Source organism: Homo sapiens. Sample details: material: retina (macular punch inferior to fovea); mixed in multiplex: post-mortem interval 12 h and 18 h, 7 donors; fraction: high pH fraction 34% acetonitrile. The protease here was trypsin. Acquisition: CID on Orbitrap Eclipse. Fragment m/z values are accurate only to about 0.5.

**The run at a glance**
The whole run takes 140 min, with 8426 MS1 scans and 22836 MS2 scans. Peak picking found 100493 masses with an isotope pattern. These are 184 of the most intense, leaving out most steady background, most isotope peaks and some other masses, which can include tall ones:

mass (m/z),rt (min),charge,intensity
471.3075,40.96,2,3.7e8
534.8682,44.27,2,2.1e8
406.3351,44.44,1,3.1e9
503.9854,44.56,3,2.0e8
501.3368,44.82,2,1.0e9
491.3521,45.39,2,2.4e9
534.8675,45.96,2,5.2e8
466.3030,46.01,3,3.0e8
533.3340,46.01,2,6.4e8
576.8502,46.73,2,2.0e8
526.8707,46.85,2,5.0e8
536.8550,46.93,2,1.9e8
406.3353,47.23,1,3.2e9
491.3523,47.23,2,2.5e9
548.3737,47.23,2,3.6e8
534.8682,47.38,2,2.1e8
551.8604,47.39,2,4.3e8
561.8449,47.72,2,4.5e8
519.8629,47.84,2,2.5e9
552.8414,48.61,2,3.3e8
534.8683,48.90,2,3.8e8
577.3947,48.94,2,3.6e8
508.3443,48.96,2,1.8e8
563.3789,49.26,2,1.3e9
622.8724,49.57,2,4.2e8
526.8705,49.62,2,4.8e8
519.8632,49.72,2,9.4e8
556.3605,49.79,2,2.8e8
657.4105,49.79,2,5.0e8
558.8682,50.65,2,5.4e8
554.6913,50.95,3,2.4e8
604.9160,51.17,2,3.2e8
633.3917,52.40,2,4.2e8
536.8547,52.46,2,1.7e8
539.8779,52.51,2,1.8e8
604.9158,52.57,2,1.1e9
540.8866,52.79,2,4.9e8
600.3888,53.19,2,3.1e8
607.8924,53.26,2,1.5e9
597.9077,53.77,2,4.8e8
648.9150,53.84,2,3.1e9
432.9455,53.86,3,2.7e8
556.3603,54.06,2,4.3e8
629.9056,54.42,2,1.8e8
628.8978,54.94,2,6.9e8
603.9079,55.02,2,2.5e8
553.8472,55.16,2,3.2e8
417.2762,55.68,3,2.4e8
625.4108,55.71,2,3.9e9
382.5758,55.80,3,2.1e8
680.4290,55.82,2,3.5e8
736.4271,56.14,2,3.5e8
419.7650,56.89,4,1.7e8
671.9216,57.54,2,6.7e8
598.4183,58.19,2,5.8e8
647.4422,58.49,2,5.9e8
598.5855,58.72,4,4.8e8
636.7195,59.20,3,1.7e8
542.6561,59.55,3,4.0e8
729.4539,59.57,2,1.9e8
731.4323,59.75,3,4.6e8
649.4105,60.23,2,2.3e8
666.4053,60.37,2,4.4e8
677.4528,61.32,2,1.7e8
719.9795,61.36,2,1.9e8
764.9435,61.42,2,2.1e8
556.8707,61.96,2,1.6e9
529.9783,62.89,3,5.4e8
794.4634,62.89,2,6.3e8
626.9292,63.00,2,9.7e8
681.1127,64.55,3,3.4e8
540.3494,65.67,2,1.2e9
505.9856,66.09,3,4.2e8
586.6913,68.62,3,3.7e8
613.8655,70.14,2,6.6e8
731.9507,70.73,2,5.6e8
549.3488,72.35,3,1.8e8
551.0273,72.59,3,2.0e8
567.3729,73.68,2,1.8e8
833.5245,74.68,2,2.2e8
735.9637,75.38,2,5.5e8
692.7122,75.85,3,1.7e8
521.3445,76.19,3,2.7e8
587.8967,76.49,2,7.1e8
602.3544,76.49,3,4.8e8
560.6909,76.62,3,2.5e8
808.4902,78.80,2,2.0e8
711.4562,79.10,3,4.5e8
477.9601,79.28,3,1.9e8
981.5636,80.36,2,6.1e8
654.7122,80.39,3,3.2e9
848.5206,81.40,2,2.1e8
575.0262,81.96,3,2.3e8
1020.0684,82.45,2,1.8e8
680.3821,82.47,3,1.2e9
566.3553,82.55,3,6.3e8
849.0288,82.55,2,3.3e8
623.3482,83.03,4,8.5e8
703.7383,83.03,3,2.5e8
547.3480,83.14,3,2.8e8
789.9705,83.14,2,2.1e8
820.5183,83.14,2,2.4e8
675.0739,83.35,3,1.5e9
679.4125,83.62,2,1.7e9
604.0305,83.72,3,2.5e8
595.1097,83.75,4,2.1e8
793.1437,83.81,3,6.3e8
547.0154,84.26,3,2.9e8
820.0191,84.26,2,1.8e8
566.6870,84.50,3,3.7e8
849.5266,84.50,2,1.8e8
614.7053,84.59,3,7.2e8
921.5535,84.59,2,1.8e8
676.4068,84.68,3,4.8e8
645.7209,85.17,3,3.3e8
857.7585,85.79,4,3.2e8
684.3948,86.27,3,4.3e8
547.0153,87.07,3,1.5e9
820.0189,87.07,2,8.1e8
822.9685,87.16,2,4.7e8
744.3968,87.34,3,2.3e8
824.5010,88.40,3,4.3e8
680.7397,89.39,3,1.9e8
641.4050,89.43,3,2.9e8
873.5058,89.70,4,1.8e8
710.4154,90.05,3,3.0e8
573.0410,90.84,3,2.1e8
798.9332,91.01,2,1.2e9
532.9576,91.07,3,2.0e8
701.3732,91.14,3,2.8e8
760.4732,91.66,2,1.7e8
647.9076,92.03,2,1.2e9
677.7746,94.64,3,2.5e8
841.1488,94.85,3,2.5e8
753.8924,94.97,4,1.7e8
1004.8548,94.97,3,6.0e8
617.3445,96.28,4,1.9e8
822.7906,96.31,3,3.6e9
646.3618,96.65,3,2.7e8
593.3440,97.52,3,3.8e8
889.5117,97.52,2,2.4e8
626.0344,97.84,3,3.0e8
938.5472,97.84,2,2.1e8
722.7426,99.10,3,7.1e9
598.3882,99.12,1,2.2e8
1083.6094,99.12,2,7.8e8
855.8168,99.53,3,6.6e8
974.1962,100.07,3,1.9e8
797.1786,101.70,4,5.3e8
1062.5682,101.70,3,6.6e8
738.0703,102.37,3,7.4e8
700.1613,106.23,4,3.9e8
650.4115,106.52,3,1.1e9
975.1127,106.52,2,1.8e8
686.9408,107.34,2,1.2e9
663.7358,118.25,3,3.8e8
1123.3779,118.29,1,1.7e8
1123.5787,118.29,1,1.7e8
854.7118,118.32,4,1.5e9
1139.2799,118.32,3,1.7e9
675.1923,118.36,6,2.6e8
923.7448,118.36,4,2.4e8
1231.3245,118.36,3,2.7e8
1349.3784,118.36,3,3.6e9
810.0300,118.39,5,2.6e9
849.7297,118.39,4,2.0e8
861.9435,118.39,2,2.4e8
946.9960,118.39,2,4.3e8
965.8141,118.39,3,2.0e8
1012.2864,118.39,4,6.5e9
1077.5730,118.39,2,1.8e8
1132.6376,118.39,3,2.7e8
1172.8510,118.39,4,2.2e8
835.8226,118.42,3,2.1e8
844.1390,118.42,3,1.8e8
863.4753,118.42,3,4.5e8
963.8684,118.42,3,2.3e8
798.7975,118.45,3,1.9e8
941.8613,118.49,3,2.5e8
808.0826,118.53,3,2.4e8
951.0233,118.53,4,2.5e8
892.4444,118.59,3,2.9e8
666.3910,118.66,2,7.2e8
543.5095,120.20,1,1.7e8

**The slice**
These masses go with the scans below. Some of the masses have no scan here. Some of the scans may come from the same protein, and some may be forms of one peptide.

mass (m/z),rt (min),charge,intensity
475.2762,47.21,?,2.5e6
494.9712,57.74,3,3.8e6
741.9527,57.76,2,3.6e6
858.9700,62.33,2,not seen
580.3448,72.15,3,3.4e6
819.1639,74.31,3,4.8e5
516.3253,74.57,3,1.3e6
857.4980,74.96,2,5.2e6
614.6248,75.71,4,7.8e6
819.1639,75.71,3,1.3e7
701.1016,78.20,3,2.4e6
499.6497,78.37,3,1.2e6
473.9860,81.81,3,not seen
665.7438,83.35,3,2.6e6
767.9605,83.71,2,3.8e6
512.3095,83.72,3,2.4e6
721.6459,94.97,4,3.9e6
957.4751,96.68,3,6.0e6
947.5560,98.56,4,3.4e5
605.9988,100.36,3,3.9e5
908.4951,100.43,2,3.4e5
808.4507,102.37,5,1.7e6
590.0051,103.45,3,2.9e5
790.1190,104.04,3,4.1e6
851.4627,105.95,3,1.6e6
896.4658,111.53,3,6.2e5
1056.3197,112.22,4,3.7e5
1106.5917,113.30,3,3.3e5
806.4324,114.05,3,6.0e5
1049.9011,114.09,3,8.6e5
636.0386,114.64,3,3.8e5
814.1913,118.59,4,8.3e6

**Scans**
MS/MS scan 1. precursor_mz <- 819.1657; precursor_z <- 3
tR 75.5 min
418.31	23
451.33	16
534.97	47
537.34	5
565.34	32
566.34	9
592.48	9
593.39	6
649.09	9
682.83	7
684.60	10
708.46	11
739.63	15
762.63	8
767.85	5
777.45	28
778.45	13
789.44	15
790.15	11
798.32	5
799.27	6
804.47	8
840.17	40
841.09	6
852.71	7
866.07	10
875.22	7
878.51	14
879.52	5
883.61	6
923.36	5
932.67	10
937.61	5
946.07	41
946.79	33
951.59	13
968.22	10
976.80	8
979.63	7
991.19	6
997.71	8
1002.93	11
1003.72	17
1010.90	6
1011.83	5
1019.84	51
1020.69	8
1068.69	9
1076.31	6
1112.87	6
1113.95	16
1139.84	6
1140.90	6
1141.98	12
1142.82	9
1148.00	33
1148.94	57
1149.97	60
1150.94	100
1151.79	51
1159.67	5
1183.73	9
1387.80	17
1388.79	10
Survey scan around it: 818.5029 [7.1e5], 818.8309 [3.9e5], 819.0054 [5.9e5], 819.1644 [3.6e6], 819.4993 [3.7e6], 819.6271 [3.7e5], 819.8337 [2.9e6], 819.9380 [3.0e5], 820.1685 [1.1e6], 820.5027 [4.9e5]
Best hit: (+304.21)-LFPDTPLALDANK(+304.21)K(+304.21)
How sure: near certain
Ions assigned: b1 at 418.31, y1 at 451.33, y4++ at 534.97, a2 at 537.34, b2 at 565.34, b2 13C at 566.34, y5++ at 592.48, y6++ at 649.09, y7++ at 684.60, b4 at 777.45, b4 13C at 778.45, y9++ at 789.44, y10++ at 840.17, b5 at 878.51, b5 13C at 879.52, y2 at 883.61, y12++ at 946.07, y3-H2O at 979.63, y3 at 997.71, b13++ at 1002.93, y13++ at 1019.84, y4 at 1068.69, b8 at 1159.67, y5 at 1183.73, b10 at 1387.80, b10 13C at 1388.79

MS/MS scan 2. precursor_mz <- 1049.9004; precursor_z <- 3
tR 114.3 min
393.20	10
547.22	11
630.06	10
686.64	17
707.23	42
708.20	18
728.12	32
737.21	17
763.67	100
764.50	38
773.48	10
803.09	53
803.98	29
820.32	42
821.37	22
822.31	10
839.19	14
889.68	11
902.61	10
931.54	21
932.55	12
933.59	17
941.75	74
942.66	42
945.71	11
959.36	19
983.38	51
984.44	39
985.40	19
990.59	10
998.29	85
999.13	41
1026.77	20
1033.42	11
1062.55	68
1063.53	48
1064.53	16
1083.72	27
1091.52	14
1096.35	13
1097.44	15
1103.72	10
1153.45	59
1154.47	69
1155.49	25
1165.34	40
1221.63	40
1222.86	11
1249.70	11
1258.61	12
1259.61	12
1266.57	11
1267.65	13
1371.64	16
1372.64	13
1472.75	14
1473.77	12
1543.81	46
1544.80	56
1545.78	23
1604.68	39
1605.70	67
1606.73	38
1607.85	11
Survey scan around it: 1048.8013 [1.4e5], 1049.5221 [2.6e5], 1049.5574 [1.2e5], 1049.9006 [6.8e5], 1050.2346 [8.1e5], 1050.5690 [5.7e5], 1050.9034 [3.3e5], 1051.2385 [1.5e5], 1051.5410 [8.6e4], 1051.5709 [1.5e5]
Best hit: (+304.21)-QLNLSAMPVLTAPQLIGLYIC(+57.02)EENR
How sure: near certain
Ions assigned: y4 at 547.22, b9++ at 630.06, y5 at 707.23, y5 13C at 708.20, b12-H2O++ at 763.67, b4 at 773.48, y13++ at 803.09, y6 at 820.32, y6 13C at 821.37, b6 at 931.54, b6 13C at 932.55, b15++ at 941.75, y16++ at 945.71, y7 at 983.38, y7 13C at 984.44, b16++ at 998.29, b17++ at 1026.77, b7 at 1062.55, b7 13C at 1063.53, y8 at 1096.35, y9 at 1153.45, b20++ at 1221.63, b9 at 1258.61, y10 at 1266.57, b10 at 1371.64, b10 13C at 1372.64, b11 at 1472.75, b11 13C at 1473.77, b12 at 1543.81, y13 at 1604.68

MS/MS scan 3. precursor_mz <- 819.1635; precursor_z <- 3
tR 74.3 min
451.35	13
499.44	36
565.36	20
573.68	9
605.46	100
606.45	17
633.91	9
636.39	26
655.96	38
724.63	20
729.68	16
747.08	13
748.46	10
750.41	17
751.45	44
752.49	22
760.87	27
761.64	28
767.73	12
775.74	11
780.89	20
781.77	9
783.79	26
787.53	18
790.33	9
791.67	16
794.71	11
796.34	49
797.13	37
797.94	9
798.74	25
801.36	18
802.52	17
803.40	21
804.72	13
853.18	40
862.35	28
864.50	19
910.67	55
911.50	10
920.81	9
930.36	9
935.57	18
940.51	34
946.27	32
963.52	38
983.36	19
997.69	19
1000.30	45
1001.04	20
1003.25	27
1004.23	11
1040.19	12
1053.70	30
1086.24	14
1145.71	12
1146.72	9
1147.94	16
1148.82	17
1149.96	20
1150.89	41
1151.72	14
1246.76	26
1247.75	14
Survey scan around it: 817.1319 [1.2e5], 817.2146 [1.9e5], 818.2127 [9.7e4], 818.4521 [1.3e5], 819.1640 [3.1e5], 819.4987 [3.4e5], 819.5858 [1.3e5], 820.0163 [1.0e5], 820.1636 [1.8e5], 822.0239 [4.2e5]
Best hit: (+304.21)-K(+304.21)LFPDTPLALDANK(+304.21)
How sure: near certain
Ions assigned: y1 at 451.35, b3++ at 499.44, y2 at 565.36, y8++ at 573.68, b5++ at 605.46, y3 at 636.39, b6++ at 655.96, y4 at 751.45, y4 13C at 752.49, b9++ at 796.34, y12++ at 803.40, b10++ at 853.18, y5 at 864.50, b11++ at 910.67, y6 at 935.57, b12++ at 946.27, b3 at 997.69, b13++ at 1003.25, y8 at 1145.71, y8 13C at 1146.72, y9 at 1246.76, y9 13C at 1247.75

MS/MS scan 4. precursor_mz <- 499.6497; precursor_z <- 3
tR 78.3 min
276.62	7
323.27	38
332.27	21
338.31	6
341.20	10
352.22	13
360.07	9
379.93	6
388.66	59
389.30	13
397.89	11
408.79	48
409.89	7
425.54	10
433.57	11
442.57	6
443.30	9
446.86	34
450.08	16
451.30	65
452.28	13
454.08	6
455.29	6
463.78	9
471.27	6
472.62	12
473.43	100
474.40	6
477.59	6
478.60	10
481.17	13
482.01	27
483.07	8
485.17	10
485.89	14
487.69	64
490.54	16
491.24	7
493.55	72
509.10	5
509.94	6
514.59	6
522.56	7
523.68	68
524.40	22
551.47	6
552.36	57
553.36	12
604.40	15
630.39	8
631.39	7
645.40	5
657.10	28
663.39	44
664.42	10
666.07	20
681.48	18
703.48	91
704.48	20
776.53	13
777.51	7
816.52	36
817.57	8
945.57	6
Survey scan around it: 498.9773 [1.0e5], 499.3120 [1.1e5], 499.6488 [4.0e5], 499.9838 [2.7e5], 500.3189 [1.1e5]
Best hit: (+304.21)-LWVLETK(+304.21)
How sure: near certain
Ions assigned: y3++ at 341.20, y4++ at 397.89, b4++ at 408.79, y1 at 451.30, y1 13C at 452.28, b5++ at 473.43, parent-H2O+++ at 493.55, b6++ at 523.68, y2 at 552.36, y2 13C at 553.36, b2 at 604.40, y3 at 681.48, b3 at 703.48, b3 13C at 704.48, y4-H2O at 776.53, b4 at 816.52, b4 13C at 817.57, b5 at 945.57

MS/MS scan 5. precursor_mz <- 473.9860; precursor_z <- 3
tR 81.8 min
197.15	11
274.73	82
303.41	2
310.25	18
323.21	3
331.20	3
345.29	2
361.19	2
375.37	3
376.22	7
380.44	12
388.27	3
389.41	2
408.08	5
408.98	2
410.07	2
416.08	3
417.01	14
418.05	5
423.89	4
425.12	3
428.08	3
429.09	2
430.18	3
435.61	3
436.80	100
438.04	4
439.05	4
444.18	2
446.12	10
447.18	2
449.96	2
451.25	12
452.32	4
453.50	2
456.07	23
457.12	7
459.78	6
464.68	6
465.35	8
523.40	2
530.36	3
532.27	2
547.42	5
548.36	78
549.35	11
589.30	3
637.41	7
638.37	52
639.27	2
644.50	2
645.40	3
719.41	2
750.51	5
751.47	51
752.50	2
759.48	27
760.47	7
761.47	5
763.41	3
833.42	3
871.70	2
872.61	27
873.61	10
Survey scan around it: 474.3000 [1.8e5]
Best hit: (+304.21)-IIDLLPK(+304.21)
How sure: likely
Other candidates: (+304.21)-LLDLLPK(+304.21), long shot
These differ only by I and L, which have the same mass.
Ions assigned for the leading candidate: y2++ at 274.73, b4++ at 380.44, b5++ at 436.80, y1 at 451.25, y1 13C at 452.32, y2-H2O at 530.36, y2 at 548.36, y2 13C at 549.35, b4 at 759.48, b4 13C at 760.47, b5 at 872.61, b5 13C at 873.61

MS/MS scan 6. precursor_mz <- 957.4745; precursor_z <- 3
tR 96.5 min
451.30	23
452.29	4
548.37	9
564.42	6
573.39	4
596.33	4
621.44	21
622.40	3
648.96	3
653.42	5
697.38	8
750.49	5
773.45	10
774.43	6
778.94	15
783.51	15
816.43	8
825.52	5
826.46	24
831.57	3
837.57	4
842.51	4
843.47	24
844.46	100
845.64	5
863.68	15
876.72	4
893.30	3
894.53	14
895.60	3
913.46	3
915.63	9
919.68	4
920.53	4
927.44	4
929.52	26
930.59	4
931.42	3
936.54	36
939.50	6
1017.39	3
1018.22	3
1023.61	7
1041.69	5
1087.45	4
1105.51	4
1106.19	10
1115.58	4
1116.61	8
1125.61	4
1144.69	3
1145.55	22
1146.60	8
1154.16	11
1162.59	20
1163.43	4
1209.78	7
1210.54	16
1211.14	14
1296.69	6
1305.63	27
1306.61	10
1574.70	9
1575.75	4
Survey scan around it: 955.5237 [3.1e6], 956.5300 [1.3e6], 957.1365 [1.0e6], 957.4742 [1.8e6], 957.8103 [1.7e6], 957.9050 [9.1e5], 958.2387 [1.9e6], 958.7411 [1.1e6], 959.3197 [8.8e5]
Best hit: (+304.21)-FTGYWWC(+57.02)PTASWEGSEGLK(+304.21)
How sure: near certain
Ions assigned: y1 at 451.30, y2 at 564.42, y3 at 621.44, y3 13C at 622.40, y9++ at 648.96, y4 at 750.49, b4 at 773.45, b10-H2O++ at 778.94, y12++ at 783.51, b11++ at 831.57, y5 at 837.57, y13++ at 863.68, y6 at 894.53, y6 13C at 895.60, b12-H2O++ at 915.63, b14++ at 1017.39, y7 at 1023.61, b16-H2O++ at 1116.61, b16++ at 1125.61, b6 at 1145.55, b6 13C at 1146.60, b17++ at 1154.16, y8 at 1209.78, b18++ or y18++ at 1210.54, y9 at 1296.69, b7 at 1305.63, b7 13C at 1306.61, b10 at 1574.70, b10 13C at 1575.75

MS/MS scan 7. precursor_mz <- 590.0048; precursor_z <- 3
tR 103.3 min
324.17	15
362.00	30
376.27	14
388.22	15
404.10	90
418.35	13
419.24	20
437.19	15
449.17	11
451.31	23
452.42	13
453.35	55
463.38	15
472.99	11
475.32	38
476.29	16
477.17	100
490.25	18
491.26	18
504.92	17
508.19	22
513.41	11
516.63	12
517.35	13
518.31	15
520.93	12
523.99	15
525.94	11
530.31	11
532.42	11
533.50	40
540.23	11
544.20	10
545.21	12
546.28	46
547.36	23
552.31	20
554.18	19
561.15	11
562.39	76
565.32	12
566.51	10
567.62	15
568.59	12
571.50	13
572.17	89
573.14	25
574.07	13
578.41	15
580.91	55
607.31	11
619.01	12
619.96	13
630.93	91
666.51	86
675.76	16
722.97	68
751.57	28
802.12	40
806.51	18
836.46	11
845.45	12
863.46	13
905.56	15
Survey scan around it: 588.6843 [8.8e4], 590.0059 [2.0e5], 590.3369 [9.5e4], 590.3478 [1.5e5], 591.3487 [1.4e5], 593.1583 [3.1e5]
Best hit: (+304.21)-FQLLVQQVALGTM(+15.99)
How sure: very likely
Ions assigned: y3 at 324.17, y4-H2O at 419.24, y4 at 437.19, y5-H2O at 490.25, y5 at 508.19, b6++ at 517.35, a2 at 552.31, y6 at 607.31, b8++ at 630.93, b9++ at 666.51, b10++ at 722.97, b11++ at 751.57, b12++ at 802.12, b4 at 806.51, y8 at 863.46, b5 at 905.56

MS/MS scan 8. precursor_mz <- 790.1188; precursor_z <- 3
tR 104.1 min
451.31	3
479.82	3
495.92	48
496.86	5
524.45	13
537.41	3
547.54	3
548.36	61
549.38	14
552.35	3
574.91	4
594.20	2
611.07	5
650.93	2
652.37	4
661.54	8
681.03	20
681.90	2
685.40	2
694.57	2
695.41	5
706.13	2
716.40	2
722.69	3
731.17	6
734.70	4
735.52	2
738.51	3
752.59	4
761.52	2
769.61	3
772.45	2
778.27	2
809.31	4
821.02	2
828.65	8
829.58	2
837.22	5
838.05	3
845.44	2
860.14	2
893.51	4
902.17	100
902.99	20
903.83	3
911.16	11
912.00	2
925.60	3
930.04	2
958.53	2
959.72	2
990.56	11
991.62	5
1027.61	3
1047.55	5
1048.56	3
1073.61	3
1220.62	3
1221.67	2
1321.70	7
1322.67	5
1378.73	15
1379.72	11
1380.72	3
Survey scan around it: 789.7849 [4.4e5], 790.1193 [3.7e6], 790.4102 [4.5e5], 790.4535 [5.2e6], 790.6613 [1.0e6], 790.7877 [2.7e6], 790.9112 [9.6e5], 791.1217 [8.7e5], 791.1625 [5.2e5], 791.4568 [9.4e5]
Best hit: (+304.21)-ALQDLLDFTGPPTFPK(+304.21)
How sure: near certain
Ions assigned: y1 at 451.31, y6++ at 495.92, y7++ at 524.45, y2 at 548.36, y2 13C at 549.38, y8++ at 574.91, b9-H2O++ at 652.37, b9++ at 661.54, b10-H2O++ at 681.03, y3 at 695.41, b11++ at 738.51, b13-H2O++ at 828.65, b5 at 845.44, y5 at 893.51, b14-H2O++ at 902.17, b14++ at 911.16, b6 at 958.53, y6 at 990.56, y6 13C at 991.62, y7 at 1047.55, y7 13C at 1048.56, b7 at 1073.61, b8 at 1220.62, b8 13C at 1221.67, b9 at 1321.70, b9 13C at 1322.67, b10 at 1378.73, b10 13C at 1379.72

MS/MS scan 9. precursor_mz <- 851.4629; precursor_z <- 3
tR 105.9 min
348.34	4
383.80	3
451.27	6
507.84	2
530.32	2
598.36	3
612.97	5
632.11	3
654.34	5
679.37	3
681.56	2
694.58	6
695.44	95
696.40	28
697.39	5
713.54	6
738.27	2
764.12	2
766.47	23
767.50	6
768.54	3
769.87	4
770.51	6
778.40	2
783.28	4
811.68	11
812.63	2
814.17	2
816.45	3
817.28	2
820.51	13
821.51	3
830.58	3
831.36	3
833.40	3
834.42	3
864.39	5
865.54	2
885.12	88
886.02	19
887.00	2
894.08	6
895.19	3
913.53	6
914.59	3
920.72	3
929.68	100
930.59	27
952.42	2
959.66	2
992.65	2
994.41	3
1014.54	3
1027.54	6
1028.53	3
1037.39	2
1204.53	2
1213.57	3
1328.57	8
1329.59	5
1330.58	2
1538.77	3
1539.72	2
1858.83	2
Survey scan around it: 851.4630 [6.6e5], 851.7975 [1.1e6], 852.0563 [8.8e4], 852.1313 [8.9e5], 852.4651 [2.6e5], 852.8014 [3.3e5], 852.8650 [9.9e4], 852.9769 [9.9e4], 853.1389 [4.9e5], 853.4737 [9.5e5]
Best hit: (+304.21)-YWPLYGEDPITFAPFK(+304.21)
How sure: near certain
Ions assigned: y3++ at 348.34, y4++ at 383.80, y1 at 451.27, y6++ at 507.84, y2 at 598.36, y8++ at 612.97, b2 at 654.34, y3 at 695.44, y3 13C at 696.40, b9++ at 713.54, y4 at 766.47, y4 13C at 767.50, b10++ at 769.87, b11-H2O++ at 811.68, b11++ at 820.51, b4 at 864.39, b4 13C at 865.54, b12-H2O++ at 885.12, b12++ at 894.08, y5 at 913.53, y5 13C at 914.59, b13++ at 929.68, y6 at 1014.54, b5 at 1027.54, b5 13C at 1028.53, b7 at 1213.57, b8 at 1328.57, b8 13C at 1329.59, b10 at 1538.77, b10 13C at 1539.72

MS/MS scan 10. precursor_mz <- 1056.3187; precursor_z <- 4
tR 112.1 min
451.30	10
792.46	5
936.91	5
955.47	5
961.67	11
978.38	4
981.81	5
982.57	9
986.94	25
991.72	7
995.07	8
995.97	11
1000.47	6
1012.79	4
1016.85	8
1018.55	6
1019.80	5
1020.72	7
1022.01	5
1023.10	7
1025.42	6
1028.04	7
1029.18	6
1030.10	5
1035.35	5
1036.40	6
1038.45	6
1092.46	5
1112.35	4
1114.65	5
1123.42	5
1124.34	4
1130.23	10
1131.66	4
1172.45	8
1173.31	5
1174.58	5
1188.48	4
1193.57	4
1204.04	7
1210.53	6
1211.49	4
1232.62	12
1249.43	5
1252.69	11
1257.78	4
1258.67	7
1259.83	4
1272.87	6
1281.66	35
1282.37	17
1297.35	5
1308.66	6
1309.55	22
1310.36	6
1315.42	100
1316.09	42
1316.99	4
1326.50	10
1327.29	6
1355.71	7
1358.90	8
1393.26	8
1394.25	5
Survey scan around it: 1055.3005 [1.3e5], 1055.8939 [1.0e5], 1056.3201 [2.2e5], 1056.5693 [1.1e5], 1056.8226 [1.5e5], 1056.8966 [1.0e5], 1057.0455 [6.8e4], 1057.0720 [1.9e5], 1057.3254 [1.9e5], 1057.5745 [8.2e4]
Best hit: none found

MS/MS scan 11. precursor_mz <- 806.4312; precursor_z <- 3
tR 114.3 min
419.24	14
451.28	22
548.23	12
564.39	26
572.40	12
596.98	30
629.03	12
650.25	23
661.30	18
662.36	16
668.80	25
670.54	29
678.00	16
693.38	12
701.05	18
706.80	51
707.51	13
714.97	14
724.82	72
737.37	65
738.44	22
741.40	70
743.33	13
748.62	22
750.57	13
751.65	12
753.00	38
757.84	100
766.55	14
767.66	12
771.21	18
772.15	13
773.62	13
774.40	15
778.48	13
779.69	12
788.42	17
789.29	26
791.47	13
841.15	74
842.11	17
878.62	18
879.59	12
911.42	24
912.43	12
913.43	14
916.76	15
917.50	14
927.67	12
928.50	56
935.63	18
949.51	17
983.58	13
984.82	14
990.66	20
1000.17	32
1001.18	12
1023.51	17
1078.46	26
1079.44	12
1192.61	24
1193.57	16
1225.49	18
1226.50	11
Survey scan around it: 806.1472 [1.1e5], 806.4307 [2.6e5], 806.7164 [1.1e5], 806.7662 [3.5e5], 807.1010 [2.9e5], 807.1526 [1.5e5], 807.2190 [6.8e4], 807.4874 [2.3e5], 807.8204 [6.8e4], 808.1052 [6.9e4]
Best hit: (+304.21)-LFGDPDEFPLAHLLEPFR
How sure: near certain
Ions assigned: y3 at 419.24, y4 or y9++ at 548.23, y10++ at 596.98, y5 at 661.30, y11++ at 670.54, b4 at 737.37, b4 13C at 738.44, y6 at 774.40, y14++ at 841.15, y7 at 911.42, y7 13C at 912.43, b14++ at 935.63, b6 at 949.51, b15++ at 1000.17, b7 at 1078.46, b7 13C at 1079.44, y10 at 1192.61, y10 13C at 1193.57, b8 at 1225.49, b8 13C at 1226.50

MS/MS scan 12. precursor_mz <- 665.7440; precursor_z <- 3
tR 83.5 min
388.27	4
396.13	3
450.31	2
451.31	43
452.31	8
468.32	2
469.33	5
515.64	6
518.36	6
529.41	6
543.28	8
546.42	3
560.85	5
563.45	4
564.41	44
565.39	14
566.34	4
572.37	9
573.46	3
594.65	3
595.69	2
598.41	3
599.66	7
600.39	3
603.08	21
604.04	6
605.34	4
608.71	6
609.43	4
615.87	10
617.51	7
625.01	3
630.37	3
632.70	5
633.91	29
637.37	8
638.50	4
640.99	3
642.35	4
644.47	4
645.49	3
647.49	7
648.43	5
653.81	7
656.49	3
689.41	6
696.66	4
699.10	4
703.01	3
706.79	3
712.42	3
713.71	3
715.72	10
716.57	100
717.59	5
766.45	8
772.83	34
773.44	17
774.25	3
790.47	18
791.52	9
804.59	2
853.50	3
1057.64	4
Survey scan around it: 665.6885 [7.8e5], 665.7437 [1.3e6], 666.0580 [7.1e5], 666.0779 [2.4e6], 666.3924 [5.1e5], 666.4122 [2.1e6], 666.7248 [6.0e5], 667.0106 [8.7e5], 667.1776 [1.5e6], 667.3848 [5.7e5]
Best hit: (+304.21)-PTSVTPGLFQVLK(+304.21)
How sure: near certain
Ions assigned: y1 at 451.31, y1 13C at 452.31, y2 at 564.41, y2 13C at 565.39, b3-H2O at 572.37, b3-H2O 13C at 573.46, b9++ at 603.08, b4 at 689.41, b11++ at 716.57, b12++ at 772.83, b5 at 790.47, b8 at 1057.64

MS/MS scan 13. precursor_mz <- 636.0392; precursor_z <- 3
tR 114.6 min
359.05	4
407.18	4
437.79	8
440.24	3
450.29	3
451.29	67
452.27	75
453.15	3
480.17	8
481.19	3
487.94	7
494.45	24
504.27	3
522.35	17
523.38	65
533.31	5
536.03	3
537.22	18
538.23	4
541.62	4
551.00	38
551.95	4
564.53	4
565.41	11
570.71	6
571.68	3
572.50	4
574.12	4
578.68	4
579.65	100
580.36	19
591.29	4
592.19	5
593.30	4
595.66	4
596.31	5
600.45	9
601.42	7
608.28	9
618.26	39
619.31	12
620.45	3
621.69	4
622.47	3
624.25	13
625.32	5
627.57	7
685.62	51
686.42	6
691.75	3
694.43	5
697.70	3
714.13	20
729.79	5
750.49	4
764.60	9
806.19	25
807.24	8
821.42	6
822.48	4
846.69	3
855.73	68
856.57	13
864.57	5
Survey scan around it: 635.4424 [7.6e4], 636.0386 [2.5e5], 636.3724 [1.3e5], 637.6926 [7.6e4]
Best hit: (+304.21)-GALGSIALLGLVGTTVC(+57.02)
How sure: toss-up
Ions assigned: b7++ at 437.79, y4 at 480.17, y4 13C at 481.19, b8++ at 494.45, y5 at 537.22, y5 13C at 538.23, b9++ at 551.00, b10++ at 579.65, b12++ at 685.62, b13++ at 714.13, b14++ at 764.60, y8 or b15-H2O++ at 806.19, b16-H2O++ at 855.73

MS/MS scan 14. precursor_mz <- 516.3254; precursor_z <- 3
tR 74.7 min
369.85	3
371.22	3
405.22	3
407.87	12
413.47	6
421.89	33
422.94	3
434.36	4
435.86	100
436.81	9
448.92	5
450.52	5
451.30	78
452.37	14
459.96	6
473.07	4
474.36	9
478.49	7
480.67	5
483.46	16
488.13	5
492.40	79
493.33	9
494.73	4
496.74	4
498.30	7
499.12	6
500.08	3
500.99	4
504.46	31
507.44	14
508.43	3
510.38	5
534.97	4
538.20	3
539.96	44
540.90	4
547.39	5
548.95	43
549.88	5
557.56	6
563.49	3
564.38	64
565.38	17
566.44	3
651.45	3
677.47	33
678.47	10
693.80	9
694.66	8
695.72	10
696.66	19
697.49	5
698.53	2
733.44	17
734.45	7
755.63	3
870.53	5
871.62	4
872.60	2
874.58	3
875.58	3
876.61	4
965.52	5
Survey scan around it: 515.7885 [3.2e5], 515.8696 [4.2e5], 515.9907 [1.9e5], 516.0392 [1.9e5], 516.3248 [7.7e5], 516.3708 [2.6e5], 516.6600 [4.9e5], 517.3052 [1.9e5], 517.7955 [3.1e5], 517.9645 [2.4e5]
Best hit: (+304.21)-EIWHLLK(+304.21)
How sure: near certain
Ions assigned: y4++ at 407.87, b4++ at 435.86, y1 at 451.30, y1 13C at 452.37, b5-H2O++ at 483.46, b5++ at 492.40, y5++ at 500.99, b6-H2O++ at 539.96, b6++ at 548.95, y2 at 564.38, y2 13C at 565.38, y3 at 677.47, y3 13C at 678.47, b3 at 733.44, b3 13C at 734.45, b4 at 870.53, b4 13C at 871.62

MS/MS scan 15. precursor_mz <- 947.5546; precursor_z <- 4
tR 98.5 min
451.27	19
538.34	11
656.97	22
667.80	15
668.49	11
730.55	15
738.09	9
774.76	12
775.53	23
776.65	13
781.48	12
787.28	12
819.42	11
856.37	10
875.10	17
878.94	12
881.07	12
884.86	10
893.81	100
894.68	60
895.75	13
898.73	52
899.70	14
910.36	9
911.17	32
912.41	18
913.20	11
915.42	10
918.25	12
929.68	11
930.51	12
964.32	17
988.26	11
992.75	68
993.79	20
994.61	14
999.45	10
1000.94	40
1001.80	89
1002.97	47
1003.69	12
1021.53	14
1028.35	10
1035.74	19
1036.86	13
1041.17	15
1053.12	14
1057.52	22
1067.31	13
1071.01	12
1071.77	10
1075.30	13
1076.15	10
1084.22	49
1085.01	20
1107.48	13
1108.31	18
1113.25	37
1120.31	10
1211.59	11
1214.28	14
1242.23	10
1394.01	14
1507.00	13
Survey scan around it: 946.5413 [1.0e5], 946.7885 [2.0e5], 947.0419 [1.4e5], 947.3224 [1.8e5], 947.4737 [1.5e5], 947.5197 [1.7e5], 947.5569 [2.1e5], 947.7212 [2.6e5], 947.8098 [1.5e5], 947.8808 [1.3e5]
Best hit: (+304.21)-NLISPDLGVVFLN(+0.98)VPENLK(+304.21)NPEPNIK(+304.21)
How sure: long shot
Other candidates: (+304.21)-NLISPDLGVVFLNVPENLK(+304.21)NPEPNIK(+304.21) via the M+1 peak, long shot
Ions assigned for the leading candidate: y1 at 451.27, y8++ at 774.76, y4 at 775.53, y4 13C at 776.65, b14++ at 893.81, y19+++ at 911.17, y12++ at 1000.94, y6 at 1001.80, y6 13C at 1002.97, b7 at 1057.52, y14++ at 1108.31, b20++ at 1394.01, b22++ at 1507.00

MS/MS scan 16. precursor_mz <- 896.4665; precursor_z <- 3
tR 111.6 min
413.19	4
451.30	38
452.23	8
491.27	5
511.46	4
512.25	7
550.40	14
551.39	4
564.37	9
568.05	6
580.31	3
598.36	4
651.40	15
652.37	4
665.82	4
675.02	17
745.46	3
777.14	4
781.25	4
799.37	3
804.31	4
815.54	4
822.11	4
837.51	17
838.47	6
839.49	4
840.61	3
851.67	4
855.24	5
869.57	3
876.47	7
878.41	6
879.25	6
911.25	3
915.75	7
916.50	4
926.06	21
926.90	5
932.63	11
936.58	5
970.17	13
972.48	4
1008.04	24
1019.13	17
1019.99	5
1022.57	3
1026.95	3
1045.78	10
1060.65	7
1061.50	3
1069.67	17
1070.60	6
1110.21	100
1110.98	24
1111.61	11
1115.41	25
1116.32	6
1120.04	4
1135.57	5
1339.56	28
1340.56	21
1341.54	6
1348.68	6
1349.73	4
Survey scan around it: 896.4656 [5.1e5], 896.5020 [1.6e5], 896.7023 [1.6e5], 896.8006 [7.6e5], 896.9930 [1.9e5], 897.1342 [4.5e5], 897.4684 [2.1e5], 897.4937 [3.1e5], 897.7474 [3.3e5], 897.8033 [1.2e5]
Best hit: (+304.21)-WPFSDEC(+57.02)IPWEVWTVK(+304.21)
How sure: near certain
Ions assigned: y1 at 451.30, y1 13C at 452.23, b1 at 491.27, y2 at 550.40, y2 13C at 551.39, y3 at 651.40, y3 13C at 652.37, y8++ at 675.02, y4 at 837.51, y4 13C at 838.47, b12++ at 926.06, y5 at 936.58, b13++ at 1019.13, b14++ at 1069.67, b15-H2O++ at 1110.21, b8 at 1339.56, b8 13C at 1340.56, y8 at 1348.68, y8 13C at 1349.73

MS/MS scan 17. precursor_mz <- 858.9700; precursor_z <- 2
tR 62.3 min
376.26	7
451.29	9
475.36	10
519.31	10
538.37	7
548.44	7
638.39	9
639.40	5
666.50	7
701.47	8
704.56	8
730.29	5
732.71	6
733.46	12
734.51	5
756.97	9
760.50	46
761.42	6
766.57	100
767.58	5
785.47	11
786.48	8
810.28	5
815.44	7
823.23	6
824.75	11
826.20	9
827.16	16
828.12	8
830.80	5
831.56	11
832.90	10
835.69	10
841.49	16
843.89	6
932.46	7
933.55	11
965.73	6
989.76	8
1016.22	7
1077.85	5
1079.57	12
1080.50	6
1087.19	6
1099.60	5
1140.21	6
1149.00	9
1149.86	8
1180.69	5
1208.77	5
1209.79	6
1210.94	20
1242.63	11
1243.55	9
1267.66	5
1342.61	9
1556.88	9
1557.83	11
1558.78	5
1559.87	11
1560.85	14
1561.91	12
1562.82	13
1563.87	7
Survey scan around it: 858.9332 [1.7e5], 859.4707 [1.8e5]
Best hit: (+304.21)-AVYFAC(+57.02)YSK(+304.21)
How sure: very likely
Ions assigned: b1 at 376.26, y1 at 451.29, b2 at 475.36, y2 at 538.37, b3 at 638.39, y3 at 701.47, b4 at 785.47, y5 at 932.46, y6 at 1079.57, y6 13C at 1080.50, y7 at 1242.63, y7 13C at 1243.55

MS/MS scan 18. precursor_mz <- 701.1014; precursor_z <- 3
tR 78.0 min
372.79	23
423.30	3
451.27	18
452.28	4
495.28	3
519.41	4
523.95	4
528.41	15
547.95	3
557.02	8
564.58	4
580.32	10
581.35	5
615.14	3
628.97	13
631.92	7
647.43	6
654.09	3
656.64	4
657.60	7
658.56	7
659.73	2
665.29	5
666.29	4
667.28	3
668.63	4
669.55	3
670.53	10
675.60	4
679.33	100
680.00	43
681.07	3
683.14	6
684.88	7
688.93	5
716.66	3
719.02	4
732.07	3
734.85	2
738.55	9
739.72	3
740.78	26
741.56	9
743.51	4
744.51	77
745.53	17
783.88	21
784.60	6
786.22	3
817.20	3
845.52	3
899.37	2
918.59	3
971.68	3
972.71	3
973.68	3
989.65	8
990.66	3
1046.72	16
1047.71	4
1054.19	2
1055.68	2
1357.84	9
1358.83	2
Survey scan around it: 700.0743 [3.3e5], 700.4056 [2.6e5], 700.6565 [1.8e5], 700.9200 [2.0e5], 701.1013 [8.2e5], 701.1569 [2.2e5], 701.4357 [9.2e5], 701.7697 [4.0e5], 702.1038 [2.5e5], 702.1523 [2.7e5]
Best hit: (+304.21)-NALTTLAGPLTPPVK(+304.21)
How sure: near certain
Ions assigned: y4++ at 372.79, y5++ at 423.30, y1 at 451.27, y1 13C at 452.28, b7++ at 495.28, b8++ at 523.95, y7++ at 528.41, y8++ at 557.02, b10++ at 628.97, y3 at 647.43, b11-H2O++ at 670.53, b11++ at 679.33, y4 at 744.51, y4 13C at 745.53, y5 at 845.52, b6 at 918.59, b7 at 989.65, b7 13C at 990.66, b8 at 1046.72, b8 13C at 1047.71, y7 at 1055.68, b11 at 1357.84, b11 13C at 1358.83

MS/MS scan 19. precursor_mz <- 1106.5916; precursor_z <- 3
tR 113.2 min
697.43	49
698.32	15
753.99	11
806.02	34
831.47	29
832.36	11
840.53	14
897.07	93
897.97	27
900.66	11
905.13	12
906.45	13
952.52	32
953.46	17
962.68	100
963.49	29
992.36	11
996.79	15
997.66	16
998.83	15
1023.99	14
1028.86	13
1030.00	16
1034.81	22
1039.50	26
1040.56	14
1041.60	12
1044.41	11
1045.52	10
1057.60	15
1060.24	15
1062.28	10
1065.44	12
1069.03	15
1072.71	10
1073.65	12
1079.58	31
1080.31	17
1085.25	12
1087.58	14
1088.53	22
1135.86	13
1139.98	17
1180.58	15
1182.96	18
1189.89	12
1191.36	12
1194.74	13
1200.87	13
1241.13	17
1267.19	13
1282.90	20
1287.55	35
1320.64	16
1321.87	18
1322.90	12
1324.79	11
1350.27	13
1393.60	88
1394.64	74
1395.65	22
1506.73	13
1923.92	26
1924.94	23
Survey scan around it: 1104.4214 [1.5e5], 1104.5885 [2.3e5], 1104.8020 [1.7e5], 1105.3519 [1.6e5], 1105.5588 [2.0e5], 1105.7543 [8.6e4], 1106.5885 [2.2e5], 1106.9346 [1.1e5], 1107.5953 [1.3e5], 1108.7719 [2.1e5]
Best hit: (+304.21)-VGYWAEGLTLDTSLIPWASPSAGPLPASR via the M+1 peak
How sure: very likely
Ions assigned: y7 or y14++ at 697.43, y15++ at 753.99, b12++ at 806.02, b14-H2O++ at 897.07, b14++ at 906.45, y10 at 952.52, y10 13C at 953.46, b15++ at 962.68, b6-H2O at 992.36, y11 at 1039.50, y11 13C at 1040.56, y21++ at 1069.03, b18++ at 1139.98, b8 at 1180.58, b19++ at 1182.96, y14 at 1393.60, y15 at 1506.73, b15 at 1923.92, b15 13C at 1924.94

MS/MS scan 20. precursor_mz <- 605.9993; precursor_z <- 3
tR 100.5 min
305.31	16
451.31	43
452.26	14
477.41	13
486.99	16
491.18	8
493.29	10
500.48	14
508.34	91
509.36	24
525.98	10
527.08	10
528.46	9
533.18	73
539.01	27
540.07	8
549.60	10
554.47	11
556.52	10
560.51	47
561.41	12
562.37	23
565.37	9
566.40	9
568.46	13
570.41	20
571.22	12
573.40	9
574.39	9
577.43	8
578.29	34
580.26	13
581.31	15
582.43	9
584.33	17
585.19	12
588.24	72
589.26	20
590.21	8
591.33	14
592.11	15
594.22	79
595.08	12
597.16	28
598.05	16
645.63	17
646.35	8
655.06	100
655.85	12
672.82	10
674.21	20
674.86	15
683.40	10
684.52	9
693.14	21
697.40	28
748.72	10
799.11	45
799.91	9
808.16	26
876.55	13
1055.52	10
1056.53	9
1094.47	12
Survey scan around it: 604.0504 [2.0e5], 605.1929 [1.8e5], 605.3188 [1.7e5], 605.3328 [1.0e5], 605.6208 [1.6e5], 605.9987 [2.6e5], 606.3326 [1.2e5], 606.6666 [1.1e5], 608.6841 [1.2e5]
Best hit: NSPVEAVFSYLTGK(+304.21)
How sure: near certain
Ions assigned: y1 at 451.31, y1 13C at 452.26, y6++ at 486.99, y2 at 508.34, y2 13C at 509.36, y7++ at 560.51, b6-H2O at 580.26, y3-H2O at 591.33, y9++ at 645.63, b12++ at 655.06, b13++ at 683.40, b7 at 697.40, y12-H2O++ at 799.11, y12++ at 808.16, b10 at 1094.47

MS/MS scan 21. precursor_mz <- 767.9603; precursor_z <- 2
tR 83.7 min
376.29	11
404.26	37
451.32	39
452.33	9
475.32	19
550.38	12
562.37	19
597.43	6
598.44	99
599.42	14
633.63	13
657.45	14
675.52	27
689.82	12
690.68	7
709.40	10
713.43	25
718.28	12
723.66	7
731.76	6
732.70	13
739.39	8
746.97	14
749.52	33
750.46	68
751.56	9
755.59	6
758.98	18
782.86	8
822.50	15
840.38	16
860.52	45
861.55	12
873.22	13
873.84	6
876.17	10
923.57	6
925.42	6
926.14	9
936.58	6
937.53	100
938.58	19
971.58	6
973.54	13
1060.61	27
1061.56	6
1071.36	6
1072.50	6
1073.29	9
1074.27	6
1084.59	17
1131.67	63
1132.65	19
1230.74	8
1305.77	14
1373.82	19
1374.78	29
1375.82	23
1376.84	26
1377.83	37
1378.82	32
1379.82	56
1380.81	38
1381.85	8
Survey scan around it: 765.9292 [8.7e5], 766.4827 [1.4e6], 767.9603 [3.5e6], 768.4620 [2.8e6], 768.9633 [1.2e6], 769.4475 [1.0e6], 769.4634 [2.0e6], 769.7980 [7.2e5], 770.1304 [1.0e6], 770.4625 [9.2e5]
Best hit: (+304.21)-VASIFDFK(+304.21)
How sure: near certain
Ions assigned: a1 at 376.29, b1 at 404.26, y1 at 451.32, y1 13C at 452.33, b2 at 475.32, b3 at 562.37, y2 at 598.44, y2 13C at 599.42, b4-H2O at 657.45, b4 at 675.52, y3 at 713.43, parent-H2O++ at 758.98, b5 at 822.50, y4 at 860.52, y4 13C at 861.55, b6 at 937.53, b6 13C at 938.58, y5 at 973.54, y6 at 1060.61, y6 13C at 1061.56, b7 at 1084.59, y7 at 1131.67, y7 13C at 1132.65

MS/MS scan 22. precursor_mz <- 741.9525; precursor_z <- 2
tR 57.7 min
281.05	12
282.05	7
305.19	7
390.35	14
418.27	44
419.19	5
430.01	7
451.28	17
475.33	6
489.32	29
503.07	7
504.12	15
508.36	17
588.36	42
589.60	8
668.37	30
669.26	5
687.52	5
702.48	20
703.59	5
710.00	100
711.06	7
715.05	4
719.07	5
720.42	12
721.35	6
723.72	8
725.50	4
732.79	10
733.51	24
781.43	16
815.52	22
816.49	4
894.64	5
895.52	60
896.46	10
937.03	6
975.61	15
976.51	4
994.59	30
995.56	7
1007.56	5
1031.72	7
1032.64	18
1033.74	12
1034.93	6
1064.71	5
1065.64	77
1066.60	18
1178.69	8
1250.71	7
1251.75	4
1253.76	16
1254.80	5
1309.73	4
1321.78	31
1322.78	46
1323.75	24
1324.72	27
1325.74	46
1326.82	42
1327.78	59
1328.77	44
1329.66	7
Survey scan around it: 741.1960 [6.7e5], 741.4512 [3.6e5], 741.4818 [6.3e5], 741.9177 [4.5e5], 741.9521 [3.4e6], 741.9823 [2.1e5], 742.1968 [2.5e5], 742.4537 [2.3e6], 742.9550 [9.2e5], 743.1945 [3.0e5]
Best hit: (+304.21)-IAVNLC(+57.02)GK(+304.21)
How sure: near certain
Ions assigned: a1 at 390.35, b1 at 418.27, b1 13C at 419.19, y1 at 451.28, b2 at 489.32, y2 at 508.36, b3 at 588.36, y3 at 668.37, y3 13C at 669.26, b4 at 702.48, b4 13C at 703.59, parent-H2O++ at 732.79, y4 at 781.43, b5 at 815.52, b5 13C at 816.49, y5 at 895.52, y5 13C at 896.46, b6 at 975.61, y6 at 994.59, y6 13C at 995.56, b7 at 1032.64, b7 13C at 1033.74, y7 at 1065.64, y7 13C at 1066.60

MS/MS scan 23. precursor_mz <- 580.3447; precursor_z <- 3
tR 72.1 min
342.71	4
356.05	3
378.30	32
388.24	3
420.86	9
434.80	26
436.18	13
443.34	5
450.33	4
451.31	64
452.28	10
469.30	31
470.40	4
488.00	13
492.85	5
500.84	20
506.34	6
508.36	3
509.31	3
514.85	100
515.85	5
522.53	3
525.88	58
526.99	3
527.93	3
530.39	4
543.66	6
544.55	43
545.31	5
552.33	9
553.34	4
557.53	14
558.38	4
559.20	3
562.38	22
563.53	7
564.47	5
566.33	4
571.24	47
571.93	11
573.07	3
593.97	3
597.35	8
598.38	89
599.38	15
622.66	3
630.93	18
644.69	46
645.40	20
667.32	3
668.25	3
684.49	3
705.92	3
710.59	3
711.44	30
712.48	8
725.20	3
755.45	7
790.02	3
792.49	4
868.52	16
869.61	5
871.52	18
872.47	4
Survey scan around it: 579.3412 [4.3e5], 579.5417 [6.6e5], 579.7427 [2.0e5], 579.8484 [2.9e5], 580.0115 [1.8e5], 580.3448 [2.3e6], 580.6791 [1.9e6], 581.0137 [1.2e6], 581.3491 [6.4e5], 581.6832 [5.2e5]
Best hit: (+304.21)-HLEALC(+57.02)LFK(+304.21)
How sure: near certain
Ions assigned: b4++ at 378.30, b5++ at 434.80, y4++ at 436.18, y1 at 451.31, y1 13C at 452.28, y5++ at 492.85, b6++ at 514.85, b7-H2O++ at 562.38, b7++ at 571.24, y2 at 598.38, y2 13C at 599.38, b8++ at 644.69, b3 at 684.49, y3 at 711.44, y3 13C at 712.48, b4 at 755.45, b5 at 868.52, b5 13C at 869.61, y4 at 871.52, y4 13C at 872.47

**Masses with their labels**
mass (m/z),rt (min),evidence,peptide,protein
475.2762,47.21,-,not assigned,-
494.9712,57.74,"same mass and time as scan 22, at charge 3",(+304.21)-IAVNLC(+57.02)GK(+304.21),NCAM1
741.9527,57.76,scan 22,(+304.21)-IAVNLC(+57.02)GK(+304.21),NCAM1
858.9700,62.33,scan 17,(+304.21)-AVYFAC(+57.02)YSK(+304.21),SLC25A33
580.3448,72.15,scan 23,(+304.21)-HLEALC(+57.02)LFK(+304.21),NUP98
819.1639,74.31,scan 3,(+304.21)-K(+304.21)LFPDTPLALDANK(+304.21),ILF3
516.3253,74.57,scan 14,(+304.21)-EIWHLLK(+304.21),CHUK
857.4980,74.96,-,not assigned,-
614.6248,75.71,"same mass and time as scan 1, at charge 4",(+304.21)-LFPDTPLALDANK(+304.21)K(+304.21),ILF3
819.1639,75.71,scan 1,(+304.21)-LFPDTPLALDANK(+304.21)K(+304.21),ILF3
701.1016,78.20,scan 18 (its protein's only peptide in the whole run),(+304.21)-NALTTLAGPLTPPVK(+304.21),NELFA (rests on one peptide)
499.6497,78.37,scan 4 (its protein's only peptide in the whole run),(+304.21)-LWVLETK(+304.21),WDR43 (rests on one peptide)
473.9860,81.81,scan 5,(+304.21)-IIDLLPK(+304.21) (I or L uncertain),CHUK (or a close relative)
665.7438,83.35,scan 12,(+304.21)-PTSVTPGLFQVLK(+304.21),SLC25A33
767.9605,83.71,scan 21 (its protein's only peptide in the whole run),(+304.21)-VASIFDFK(+304.21),ENTPD3 (rests on one peptide)
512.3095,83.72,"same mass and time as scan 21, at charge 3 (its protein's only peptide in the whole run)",(+304.21)-VASIFDFK(+304.21),ENTPD3 (rests on one peptide)
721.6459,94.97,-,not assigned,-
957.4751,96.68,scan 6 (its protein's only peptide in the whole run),(+304.21)-FTGYWWC(+57.02)PTASWEGSEGLK(+304.21),DPP9 (rests on one peptide)
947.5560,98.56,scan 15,(+304.21)-NLISPDLGVVFLN(+0.98)VPENLK(+304.21)NPEPNIK(+304.21) (only a guess),"MAP1B, if the peptide is right"
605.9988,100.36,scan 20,NSPVEAVFSYLTGK(+304.21),NUP98
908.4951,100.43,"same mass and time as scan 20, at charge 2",NSPVEAVFSYLTGK(+304.21),NUP98
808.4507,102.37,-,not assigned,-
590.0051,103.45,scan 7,(+304.21)-FQLLVQQVALGTM(+15.99),TSFM
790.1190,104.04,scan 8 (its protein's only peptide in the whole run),(+304.21)-ALQDLLDFTGPPTFPK(+304.21),MAP7D2 (rests on one peptide)
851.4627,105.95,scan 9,(+304.21)-YWPLYGEDPITFAPFK(+304.21),PTPN12
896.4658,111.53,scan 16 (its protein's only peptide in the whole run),(+304.21)-WPFSDEC(+57.02)IPWEVWTVK(+304.21),ATG101 (rests on one peptide)
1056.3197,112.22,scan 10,not assigned,-
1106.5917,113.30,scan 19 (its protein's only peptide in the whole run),(+304.21)-VGYWAEGLTLDTSLIPWASPSAGPLPASR via the M+1 peak,GRM2 (rests on one peptide)
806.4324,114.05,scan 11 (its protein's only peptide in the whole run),(+304.21)-LFGDPDEFPLAHLLEPFR,PDCD7 (rests on one peptide)
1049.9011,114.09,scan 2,(+304.21)-QLNLSAMPVLTAPQLIGLYIC(+57.02)EENR,NUP133
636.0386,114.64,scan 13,(+304.21)-GALGSIALLGLVGTTVC(+57.02) (uncertain),"MGST3, if the peptide is right"
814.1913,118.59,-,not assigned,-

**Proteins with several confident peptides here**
- Scans 1 and 3: 2 peptides of Interleukin enhancer-binding factor 3 (ILF3, Q12906). These scans cover residues 587-601 of its 894 residues.
- Scans 5 and 14: 2 peptides of Inhibitor of nuclear factor kappa-B kinase subunit alpha (CHUK, O15111). These scans cover residues 618-624 and 649-655 of its 745 residues. 1 of the peptides could also come from a close relative.
- Scans 12 and 17: 2 peptides of Solute carrier family 25 member 33 (SLC25A33, Q9BSK2). These scans cover residues 67-79 and 106-114 of its 321 residues.
- Scans 20 and 23: 2 peptides of Nuclear pore complex protein Nup98-Nup96 (NUP98, P52948). These scans cover residues 1328-1341 and 1631-1639 of its 1817 residues.